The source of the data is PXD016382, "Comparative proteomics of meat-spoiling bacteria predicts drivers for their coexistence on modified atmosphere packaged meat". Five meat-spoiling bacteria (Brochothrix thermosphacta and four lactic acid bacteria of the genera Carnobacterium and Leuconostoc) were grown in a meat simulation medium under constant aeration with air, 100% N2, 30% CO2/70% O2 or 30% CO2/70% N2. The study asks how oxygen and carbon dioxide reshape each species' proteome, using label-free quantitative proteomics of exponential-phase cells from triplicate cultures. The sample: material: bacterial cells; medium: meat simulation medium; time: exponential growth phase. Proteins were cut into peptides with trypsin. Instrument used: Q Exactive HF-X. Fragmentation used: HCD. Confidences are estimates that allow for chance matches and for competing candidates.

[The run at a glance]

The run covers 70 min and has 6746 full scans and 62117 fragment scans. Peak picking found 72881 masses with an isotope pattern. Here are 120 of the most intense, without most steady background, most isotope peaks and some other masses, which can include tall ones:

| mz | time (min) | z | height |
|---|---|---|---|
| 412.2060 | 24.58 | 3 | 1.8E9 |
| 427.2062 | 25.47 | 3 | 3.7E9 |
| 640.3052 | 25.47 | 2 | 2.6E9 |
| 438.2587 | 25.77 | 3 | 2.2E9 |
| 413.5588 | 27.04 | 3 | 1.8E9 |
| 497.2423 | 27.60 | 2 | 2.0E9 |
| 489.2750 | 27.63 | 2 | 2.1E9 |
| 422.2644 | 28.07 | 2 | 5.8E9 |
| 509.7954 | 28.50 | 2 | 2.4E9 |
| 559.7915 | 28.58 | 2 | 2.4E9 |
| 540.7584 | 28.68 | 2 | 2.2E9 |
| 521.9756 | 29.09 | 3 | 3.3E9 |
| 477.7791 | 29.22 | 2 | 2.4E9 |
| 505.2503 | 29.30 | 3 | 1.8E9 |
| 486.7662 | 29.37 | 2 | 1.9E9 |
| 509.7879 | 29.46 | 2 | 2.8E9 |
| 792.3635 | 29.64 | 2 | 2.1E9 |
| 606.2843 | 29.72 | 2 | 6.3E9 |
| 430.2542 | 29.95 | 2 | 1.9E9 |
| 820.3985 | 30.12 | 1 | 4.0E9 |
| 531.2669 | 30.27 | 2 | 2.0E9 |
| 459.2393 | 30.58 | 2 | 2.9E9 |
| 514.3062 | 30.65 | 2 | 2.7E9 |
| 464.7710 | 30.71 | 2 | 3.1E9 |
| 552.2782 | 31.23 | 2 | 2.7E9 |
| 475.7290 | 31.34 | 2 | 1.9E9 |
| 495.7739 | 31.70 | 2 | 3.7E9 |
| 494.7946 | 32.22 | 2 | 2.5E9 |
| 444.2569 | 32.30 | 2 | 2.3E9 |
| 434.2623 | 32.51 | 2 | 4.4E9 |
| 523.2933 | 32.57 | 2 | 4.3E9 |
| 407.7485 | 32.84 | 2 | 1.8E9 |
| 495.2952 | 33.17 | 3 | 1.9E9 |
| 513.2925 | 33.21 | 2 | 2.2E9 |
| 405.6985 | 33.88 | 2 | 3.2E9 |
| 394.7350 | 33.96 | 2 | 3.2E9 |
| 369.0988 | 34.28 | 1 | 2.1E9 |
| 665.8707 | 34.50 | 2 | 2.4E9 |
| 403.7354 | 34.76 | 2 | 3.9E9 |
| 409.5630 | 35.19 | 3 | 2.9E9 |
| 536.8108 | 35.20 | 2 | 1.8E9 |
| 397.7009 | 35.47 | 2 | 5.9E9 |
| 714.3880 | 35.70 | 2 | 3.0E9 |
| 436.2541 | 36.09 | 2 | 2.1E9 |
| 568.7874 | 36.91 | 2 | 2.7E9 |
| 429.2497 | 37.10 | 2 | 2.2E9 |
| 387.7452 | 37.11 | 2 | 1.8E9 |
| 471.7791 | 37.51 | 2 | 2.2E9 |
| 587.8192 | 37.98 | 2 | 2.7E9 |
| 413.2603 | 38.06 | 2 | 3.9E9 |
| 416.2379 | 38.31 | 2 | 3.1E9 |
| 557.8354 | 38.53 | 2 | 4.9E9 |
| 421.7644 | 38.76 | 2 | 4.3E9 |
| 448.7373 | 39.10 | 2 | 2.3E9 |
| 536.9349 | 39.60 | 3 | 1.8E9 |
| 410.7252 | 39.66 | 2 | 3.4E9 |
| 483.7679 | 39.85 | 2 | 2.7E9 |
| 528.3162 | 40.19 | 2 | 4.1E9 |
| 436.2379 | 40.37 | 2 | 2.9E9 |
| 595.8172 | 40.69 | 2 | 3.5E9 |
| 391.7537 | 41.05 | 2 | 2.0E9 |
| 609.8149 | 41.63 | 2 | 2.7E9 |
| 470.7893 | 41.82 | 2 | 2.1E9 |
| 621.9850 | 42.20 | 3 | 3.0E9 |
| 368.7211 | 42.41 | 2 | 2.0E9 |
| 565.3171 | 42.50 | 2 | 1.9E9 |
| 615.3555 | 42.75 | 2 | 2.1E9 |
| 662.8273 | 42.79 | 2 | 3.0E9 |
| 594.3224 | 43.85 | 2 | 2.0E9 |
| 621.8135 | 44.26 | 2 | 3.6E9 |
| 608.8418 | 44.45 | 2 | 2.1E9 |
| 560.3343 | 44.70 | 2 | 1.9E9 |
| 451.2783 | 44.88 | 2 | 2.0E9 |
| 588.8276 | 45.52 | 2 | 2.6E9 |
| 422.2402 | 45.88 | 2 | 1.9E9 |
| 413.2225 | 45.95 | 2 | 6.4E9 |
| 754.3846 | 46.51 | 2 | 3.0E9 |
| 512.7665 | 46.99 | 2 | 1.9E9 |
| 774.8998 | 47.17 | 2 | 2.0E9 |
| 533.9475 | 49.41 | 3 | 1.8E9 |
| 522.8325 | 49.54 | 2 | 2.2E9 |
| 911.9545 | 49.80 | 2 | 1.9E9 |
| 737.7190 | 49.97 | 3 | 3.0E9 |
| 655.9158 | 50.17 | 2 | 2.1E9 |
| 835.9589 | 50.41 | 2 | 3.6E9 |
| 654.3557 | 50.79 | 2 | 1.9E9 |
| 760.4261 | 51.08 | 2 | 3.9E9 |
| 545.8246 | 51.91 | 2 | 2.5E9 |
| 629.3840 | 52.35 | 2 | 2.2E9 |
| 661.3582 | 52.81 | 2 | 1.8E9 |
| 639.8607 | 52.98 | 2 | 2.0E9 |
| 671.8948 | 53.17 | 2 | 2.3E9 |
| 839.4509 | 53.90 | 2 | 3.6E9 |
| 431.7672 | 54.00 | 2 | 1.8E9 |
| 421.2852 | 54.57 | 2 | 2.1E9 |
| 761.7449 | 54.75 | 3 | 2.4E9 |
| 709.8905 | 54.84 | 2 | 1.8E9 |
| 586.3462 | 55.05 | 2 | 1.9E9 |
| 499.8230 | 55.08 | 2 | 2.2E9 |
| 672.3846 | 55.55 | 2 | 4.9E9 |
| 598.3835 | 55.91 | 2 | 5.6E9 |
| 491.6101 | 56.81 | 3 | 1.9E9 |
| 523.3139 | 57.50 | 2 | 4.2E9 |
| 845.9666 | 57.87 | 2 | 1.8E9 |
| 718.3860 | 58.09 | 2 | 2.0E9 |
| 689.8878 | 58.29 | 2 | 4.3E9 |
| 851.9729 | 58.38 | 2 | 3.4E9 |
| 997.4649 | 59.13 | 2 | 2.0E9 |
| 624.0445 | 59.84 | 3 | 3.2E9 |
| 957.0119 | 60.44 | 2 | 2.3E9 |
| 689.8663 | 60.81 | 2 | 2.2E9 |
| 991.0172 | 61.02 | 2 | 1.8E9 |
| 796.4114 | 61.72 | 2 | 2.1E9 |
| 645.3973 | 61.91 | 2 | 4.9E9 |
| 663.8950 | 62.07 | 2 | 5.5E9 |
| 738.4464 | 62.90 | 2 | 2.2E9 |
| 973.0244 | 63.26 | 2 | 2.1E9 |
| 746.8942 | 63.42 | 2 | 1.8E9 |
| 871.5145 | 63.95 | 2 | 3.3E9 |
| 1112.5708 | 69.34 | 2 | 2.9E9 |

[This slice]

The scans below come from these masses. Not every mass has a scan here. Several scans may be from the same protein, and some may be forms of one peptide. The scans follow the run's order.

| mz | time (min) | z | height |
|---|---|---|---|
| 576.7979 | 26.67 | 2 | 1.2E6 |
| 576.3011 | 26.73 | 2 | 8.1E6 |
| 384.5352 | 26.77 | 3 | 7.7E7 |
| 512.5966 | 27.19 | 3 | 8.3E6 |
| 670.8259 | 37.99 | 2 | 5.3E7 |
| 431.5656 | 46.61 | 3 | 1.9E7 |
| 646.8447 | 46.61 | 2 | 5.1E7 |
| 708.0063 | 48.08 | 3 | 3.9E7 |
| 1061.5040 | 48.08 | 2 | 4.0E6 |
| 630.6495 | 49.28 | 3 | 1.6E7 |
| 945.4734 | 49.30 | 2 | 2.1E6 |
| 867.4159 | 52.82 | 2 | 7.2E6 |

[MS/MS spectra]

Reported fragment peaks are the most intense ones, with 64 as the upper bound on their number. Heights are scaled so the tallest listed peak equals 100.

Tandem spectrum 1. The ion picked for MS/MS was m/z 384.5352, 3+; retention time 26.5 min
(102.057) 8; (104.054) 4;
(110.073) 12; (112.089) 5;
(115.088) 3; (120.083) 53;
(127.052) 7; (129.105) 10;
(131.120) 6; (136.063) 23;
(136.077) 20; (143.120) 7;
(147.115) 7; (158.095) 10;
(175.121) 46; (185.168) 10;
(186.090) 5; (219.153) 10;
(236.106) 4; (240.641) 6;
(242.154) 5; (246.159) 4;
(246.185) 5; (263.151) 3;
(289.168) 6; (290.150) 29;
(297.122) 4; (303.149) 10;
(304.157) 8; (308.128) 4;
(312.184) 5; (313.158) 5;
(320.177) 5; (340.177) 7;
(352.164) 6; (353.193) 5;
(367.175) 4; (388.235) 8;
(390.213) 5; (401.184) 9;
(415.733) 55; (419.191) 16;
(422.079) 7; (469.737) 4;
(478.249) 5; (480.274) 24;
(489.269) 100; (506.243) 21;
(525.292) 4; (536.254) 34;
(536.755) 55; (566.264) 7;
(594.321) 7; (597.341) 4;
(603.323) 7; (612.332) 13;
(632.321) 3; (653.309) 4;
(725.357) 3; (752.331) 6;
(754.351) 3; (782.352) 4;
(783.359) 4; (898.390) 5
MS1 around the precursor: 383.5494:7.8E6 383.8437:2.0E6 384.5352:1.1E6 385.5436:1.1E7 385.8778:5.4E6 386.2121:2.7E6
Peaks accounted for: 104.054 [Imm-M], 110.073 [Imm-H], 112.089 [Imm-R-NH3], 158.095 [y1-NH3], 175.121 [y1], 240.641 [y4^2+], 242.154 [b2], 312.184 [y2], 480.274 [y4], 594.321 [y5], 725.357 [y6]
ID: IQANMNPAHR
Confidence: 0.99

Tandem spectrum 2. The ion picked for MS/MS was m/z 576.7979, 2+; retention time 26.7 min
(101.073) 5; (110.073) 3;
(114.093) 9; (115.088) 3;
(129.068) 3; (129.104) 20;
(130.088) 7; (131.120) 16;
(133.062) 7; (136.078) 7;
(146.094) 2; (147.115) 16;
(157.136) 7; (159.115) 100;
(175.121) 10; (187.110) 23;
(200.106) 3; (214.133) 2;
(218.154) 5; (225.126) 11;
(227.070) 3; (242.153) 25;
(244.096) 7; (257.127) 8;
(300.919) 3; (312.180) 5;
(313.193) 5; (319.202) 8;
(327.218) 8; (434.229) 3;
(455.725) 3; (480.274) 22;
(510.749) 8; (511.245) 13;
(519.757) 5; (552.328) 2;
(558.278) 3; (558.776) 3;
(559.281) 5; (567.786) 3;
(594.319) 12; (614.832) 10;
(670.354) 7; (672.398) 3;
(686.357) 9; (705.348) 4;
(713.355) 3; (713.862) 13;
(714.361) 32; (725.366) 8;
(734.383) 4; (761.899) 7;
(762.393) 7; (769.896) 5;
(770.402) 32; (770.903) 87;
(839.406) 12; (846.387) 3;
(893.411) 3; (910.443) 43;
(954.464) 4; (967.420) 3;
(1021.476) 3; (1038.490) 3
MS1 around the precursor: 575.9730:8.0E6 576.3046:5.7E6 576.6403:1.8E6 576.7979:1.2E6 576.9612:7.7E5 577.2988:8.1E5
Peaks accounted for: 101.073 [Imm-Q], 110.073 [Imm-H], 175.121 [y1], 225.126 [b2-NH3], 242.153 [b2], 312.180 [y2], 313.193 [b3], 455.725 [y8^2+], 480.274 [y4], 511.245 [y9-NH3^2+], 519.757 [y9^2+], 558.278 [b5], 559.281 [b5 M+1], 567.786 [precursor-NH3^2+], 594.319 [y5], 725.366 [y6], 839.406 [y7], 893.411 [y8-NH3], 910.443 [y8], 1021.476 [y9-NH3]
ID: IQANMNPAHR selected as M+1
Confidence: 0.99

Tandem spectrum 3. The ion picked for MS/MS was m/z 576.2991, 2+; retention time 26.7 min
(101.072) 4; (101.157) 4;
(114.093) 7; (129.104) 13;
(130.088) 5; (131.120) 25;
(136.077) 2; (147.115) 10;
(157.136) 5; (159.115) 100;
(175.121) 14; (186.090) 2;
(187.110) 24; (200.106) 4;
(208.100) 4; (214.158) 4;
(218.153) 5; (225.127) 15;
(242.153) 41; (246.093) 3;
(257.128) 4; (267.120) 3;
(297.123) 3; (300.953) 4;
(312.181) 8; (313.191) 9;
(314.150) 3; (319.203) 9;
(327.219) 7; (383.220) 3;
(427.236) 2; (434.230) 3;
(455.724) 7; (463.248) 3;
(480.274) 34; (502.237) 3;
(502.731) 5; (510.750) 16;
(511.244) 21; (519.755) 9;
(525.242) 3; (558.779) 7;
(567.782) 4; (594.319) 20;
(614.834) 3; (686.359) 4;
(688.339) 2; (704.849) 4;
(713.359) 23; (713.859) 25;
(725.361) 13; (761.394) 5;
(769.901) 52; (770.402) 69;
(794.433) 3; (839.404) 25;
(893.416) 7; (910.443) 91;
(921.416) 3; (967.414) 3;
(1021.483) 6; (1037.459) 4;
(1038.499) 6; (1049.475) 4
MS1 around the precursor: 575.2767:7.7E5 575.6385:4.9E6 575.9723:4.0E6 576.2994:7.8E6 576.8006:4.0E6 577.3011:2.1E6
Same neutral mass as scan 1, in a different charge state and at about the same time. Shared peaks include that scan's b2, y1, y2, y4, y5 and y6.
Peaks accounted for: 101.072 [Imm-Q], 175.121 [y1], 186.090 [int. AN], 200.106 [int. QA], 214.158 [a2], 225.127 [b2-NH3], 242.153 [b2], 246.093 [int. NM], 312.181 [y2], 313.191 [b3], 314.150 [int. QAN], 383.220 [y3], 427.236 [b4], 455.724 [y8^2+], 463.248 [y4-NH3], 480.274 [y4], 511.244 [y9-NH3^2+], 519.755 [y9^2+], 567.782 [precursor-NH3^2+], 594.319 [y5], 725.361 [y6], 839.404 [y7], 893.416 [y8-NH3], 910.443 [y8], 1021.483 [y9-NH3], 1038.499 [y9]
ID: IQANMNPAHR
Confidence: 0.99

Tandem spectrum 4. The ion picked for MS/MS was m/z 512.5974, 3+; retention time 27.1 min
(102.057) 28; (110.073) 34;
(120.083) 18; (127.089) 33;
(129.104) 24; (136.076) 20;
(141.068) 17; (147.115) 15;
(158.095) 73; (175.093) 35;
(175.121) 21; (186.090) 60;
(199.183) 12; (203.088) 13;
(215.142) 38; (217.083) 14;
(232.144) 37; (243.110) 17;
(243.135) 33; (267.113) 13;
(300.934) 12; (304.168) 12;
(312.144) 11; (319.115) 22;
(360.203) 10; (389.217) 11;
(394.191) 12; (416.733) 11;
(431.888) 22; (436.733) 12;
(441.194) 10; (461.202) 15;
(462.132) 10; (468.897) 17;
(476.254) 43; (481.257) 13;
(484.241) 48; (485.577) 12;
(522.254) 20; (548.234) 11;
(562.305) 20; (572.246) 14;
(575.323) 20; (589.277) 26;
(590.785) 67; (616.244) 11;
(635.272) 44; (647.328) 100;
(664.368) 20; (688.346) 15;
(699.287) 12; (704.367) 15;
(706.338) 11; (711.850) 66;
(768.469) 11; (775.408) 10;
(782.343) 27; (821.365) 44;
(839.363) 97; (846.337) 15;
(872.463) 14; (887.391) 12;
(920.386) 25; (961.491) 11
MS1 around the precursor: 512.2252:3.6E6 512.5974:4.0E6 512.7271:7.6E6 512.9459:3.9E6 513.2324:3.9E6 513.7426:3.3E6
Peaks accounted for: 102.057 [Imm-E], 110.073 [Imm-H], 158.095 [y1-NH3], 175.121 [y1], 215.142 [a2], 243.135 [b2], 304.168 [y2], 394.191 [y10^3+], 431.888 [y11^3+], 522.254 [y9^2+], 590.785 [y10^2+], 647.328 [y11^2+], 711.850 [y12^2+], 887.391 [y8]
ID: IEIHRPEENGGER
Confidence: 0.95
Probably mixed in: NAGFSDEER, 2+, precursor 512.73. Ions: 186.090 [b2], 243.110 [b3], 548.234 [y4], 635.272 [y5], 782.343 [y6], 839.363 [y7]

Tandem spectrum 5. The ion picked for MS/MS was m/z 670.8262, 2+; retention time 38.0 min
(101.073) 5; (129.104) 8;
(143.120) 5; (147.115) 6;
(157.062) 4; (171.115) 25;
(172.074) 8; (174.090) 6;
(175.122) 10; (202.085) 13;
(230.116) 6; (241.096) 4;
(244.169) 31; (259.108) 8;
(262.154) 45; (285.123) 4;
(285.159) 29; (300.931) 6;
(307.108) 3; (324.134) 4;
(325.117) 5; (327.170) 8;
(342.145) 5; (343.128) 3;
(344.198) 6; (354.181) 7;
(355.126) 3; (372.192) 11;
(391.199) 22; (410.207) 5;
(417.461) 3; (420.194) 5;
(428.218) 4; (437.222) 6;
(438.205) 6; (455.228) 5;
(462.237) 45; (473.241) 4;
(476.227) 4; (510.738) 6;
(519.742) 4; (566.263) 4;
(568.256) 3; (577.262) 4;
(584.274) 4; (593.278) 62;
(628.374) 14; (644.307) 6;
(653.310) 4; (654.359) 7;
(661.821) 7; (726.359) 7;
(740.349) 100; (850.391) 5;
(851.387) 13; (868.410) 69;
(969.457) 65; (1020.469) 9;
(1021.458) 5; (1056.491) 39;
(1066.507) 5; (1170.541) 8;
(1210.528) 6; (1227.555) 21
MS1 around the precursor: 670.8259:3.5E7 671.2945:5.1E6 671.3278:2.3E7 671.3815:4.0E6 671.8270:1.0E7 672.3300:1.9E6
Peaks accounted for: 101.073 [Imm-Q], 143.120 [a2], 171.115 [b2], 172.074 [int. GN], 174.090 [int. NS-CO], 175.122 [y1], 202.085 [int. NS], 230.116 [int. TQ], 241.096 [int. GNS-H2O], 259.108 [int. GNS], 262.154 [y2], 285.159 [b3], 344.198 [a4], 354.181 [b4-H2O], 372.192 [b4], 391.199 [y3], 455.228 [b5-H2O], 462.237 [y4], 473.241 [b5], 476.227 [y8-H2O^2+], 519.742 [y9-H2O^2+], 577.262 [y10-NH3^2+], 584.274 [b6-NH3], 593.278 [y5], 661.821 [precursor-H2O^2+], 740.349 [y6], 850.391 [y7-H2O], 851.387 [y7-NH3], 868.410 [y7], 969.457 [y8], 1056.491 [y9], 1170.541 [y10], 1210.528 [y11-NH3], 1227.555 [y11]
ID: LGNSTQFMAESR
Confidence: 0.99

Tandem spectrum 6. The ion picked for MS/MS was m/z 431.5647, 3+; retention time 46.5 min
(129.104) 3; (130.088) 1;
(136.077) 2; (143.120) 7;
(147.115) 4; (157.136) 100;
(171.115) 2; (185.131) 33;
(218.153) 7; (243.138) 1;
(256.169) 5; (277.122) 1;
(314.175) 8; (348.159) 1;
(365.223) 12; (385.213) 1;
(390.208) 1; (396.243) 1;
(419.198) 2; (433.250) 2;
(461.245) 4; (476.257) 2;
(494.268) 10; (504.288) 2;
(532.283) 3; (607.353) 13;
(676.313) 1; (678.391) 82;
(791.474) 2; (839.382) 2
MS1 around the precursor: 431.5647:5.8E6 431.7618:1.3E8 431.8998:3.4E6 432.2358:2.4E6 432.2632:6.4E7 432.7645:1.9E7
Peaks accounted for: 130.088 [y1-NH3], 136.077 [Imm-Y], 143.120 [a2], 147.115 [y1], 171.115 [b2], 676.313 [y5], 839.382 [y6]
ID: GLLGLYDNYHK
Confidence: 0.90

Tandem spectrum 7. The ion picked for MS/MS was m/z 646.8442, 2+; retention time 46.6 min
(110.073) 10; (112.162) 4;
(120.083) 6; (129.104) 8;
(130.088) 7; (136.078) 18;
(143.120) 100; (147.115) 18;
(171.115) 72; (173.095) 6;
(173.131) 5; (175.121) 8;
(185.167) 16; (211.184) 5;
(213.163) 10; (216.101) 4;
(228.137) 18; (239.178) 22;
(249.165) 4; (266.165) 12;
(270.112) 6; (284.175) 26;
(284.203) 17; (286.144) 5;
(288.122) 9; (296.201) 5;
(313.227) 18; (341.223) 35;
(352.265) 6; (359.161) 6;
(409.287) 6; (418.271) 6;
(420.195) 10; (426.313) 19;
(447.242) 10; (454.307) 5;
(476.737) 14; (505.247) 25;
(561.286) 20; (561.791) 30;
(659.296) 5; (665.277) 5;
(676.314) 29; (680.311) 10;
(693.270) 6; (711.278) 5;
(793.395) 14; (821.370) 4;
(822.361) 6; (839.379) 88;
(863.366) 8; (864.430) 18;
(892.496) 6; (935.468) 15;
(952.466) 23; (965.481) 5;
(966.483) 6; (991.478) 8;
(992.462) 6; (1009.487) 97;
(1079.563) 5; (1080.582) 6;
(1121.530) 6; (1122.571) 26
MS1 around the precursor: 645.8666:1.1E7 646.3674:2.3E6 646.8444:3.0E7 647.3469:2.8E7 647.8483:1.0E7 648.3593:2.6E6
Same neutral mass as scan 6, at another charge and at about the same time. Shared peaks include scan 6's b2, y1, y5 and y6.
Peaks accounted for: 110.073 [Imm-H], 129.104 [y1-H2O], 130.088 [y1-NH3], 136.078 [Imm-Y], 143.120 [a2], 147.115 [y1], 171.115 [b2], 266.165 [y2-H2O], 284.175 [y2], 284.203 [b3], 313.227 [a4], 341.223 [b4], 420.195 [y6^2+], 426.313 [a5], 447.242 [y3], 454.307 [b5], 476.737 [y7^2+], 505.247 [y8^2+], 561.286 [y4], 561.791 [y9^2+], 676.314 [y5], 821.370 [y6-H2O], 822.361 [y6-NH3], 839.379 [y6], 952.466 [y7], 991.478 [y8-H2O], 992.462 [y8-NH3], 1009.487 [y8], 1122.571 [y9]
ID: GLLGLYDNYHK
Confidence: 0.99

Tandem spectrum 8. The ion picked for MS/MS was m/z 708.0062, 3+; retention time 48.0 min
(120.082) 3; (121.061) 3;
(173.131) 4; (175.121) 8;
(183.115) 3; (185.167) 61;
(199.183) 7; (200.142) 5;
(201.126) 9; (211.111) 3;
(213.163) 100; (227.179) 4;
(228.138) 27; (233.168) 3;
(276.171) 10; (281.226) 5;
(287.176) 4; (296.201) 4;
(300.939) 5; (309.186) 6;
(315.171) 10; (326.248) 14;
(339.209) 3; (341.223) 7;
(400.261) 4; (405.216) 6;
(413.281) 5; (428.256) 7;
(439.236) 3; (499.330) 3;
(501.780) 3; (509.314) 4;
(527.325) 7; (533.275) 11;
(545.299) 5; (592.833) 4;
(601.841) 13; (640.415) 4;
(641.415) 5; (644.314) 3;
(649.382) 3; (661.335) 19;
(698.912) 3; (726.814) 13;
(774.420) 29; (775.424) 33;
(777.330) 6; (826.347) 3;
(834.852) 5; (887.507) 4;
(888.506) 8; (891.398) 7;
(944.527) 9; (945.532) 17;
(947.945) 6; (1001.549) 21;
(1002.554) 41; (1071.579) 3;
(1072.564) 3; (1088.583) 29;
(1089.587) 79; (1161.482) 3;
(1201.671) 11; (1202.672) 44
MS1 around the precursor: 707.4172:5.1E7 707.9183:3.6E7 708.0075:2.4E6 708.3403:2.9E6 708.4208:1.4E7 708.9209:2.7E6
Peaks accounted for: 120.082 [Imm-F], 175.121 [y1], 200.142 [a2], 211.111 [b2-NH3], 228.138 [b2], 341.223 [b3], 439.236 [y3], 726.814 [y12^2+], 826.347 [y14-NH3^2+], 834.852 [y14^2+], 891.398 [y15^2+], 947.945 [y16^2+], 1072.564 [b10-H2O], 1161.482 [y9]
ID: INILDTPGHEDFSEDTYR
Confidence: 0.90
Probably mixed in: VLLSGGIIQQETR, 2+, precursor 707.42. Ions: 213.163 [b2], 276.171 [y2], 326.248 [b3], 405.216 [y3], 413.281 [b4], 527.325 [b6], 533.275 [y4], 640.415 [b7], 661.335 [y5], 774.420 [y6], 887.507 [y7], 944.527 [y8], 1001.549 [y9], 1088.583 [y10], 1201.671 [y11]

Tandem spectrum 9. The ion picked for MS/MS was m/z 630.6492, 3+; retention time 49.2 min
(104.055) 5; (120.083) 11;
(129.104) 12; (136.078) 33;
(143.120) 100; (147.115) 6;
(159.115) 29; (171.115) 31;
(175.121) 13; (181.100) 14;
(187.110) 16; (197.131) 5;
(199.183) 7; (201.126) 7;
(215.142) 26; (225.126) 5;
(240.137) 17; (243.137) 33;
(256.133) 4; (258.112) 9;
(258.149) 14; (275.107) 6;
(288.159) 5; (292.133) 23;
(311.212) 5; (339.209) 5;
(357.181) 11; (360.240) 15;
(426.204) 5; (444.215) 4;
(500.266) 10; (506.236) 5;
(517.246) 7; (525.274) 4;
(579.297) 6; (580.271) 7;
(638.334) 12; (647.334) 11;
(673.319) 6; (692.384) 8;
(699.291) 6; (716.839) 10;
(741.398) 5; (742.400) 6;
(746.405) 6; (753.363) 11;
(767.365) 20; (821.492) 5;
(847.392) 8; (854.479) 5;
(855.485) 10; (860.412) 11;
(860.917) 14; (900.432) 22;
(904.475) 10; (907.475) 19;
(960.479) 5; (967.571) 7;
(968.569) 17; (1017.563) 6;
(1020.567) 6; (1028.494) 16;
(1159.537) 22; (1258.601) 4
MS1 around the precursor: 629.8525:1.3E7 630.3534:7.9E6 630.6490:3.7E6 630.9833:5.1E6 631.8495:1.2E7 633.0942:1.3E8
Peaks accounted for: 104.055 [Imm-M], 120.083 [Imm-F], 136.078 [Imm-Y], 143.120 [a2], 159.115 [int. SV-CO], 171.115 [b2], 175.121 [y1], 187.110 [int. SV], 201.126 [int. IS], 240.137 [b3-H2O], 258.149 [b3], 288.159 [int. SVT], 339.209 [b4-H2O], 360.240 [y3], 506.236 [y8-NH3^2+], 580.271 [y9^2+], 638.334 [y5], 673.319 [y11^2+], 716.839 [y12^2+], 753.363 [y6], 767.365 [y13^2+], 860.412 [y15^2+], 860.917 [y15^2+ M+1], 900.432 [y7], 1028.494 [y8], 1159.537 [y9], 1258.601 [y10]
ID: GISVTSSVMQFDYDGKR
Confidence: 0.99
Probably mixed in: IEIGTVFPNNR, 2+, precursor 630.35. Ions: 243.137 [b2], 500.266 [y4], 647.334 [y5], 746.405 [y6], 904.475 [y8], 1017.563 [y9]

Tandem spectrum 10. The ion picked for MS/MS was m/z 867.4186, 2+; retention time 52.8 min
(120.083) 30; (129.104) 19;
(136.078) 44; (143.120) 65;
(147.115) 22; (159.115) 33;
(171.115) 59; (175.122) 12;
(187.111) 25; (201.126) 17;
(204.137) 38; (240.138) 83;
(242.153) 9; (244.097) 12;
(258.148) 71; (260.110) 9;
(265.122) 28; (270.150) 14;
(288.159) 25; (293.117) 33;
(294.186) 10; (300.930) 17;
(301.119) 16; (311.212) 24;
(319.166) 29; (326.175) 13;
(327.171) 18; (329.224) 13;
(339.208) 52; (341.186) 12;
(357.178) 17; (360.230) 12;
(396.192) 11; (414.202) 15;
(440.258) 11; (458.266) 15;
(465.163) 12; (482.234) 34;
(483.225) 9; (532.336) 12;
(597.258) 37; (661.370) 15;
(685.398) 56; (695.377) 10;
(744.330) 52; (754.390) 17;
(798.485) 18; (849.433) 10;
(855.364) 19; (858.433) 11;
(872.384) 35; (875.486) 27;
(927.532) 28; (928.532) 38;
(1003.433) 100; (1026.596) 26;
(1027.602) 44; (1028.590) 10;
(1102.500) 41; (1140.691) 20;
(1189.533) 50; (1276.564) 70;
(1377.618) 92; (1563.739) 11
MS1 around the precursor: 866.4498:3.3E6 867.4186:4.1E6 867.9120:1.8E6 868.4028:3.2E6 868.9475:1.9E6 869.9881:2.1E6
Against scan 9, this peptide measures about 156.10 Da lighter. Shared peaks include that scan's b2 and b3. Moved by the same mass: that scan's y3 to 204.137 (y2 here), y5 to 482.234 (y4 here), y6 to 597.258 (y5 here), y7 to 744.330 (y6 here), y8 to 872.384 (y7 here).
Peaks accounted for: 120.083 [Imm-F], 129.104 [y1-H2O], 136.078 [Imm-Y], 143.120 [a2], 147.115 [y1], 171.115 [b2], 187.111 [y2-NH3], 201.126 [int. IS], 204.137 [y2], 240.138 [b3-H2O], 258.148 [b3], 260.110 [int. MQ], 270.150 [int. SVT-H2O], 288.159 [int. SVT], 319.166 [y3], 339.208 [b4-H2O], 440.258 [b5-H2O], 458.266 [b5], 482.234 [y4], 597.258 [y5], 744.330 [y6], 855.364 [y7-NH3], 872.384 [y7], 1003.433 [y8], 1102.500 [y9], 1189.533 [y10], 1276.564 [y11], 1377.618 [y12]
ID: GISVTSSVMQFDYDGK
Confidence: 0.99
Probably mixed in: YEGDQLVELPVENVK, 2+, precursor 866.46. Ions: 293.117 [b2], 360.230 [y3], 685.398 [y6], 798.485 [y7], 927.532 [y8], 1026.596 [y9]

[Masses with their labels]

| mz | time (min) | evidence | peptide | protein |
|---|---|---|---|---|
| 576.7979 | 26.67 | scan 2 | IQANMNPAHR selected as M+1 | prfC |
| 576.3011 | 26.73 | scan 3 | IQANMNPAHR | prfC |
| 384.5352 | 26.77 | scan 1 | IQANMNPAHR | prfC |
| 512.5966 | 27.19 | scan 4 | IEIHRPEENGGER | prfC |
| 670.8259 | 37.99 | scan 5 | LGNSTQFMAESR | prfC |
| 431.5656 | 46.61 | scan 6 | GLLGLYDNYHK | prfC |
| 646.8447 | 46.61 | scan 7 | GLLGLYDNYHK | prfC |
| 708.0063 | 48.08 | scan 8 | INILDTPGHEDFSEDTYR | prfC |
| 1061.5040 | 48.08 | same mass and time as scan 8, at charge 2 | INILDTPGHEDFSEDTYR | prfC |
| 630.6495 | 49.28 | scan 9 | GISVTSSVMQFDYDGKR | prfC |
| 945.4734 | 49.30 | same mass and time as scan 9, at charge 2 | GISVTSSVMQFDYDGKR | prfC |
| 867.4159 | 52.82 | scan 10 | GISVTSSVMQFDYDGK | prfC |

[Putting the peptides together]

- Scans 1, 2, 3, 4, 5, 6, 7, 8, 9 and 10: 7 peptides of Peptide chain release factor 3 (prfC, A0A2R7ZZD4). These scans cover residues 66-100, 177-187, 189-201, 303-312 and 342-353 of its 525 residues.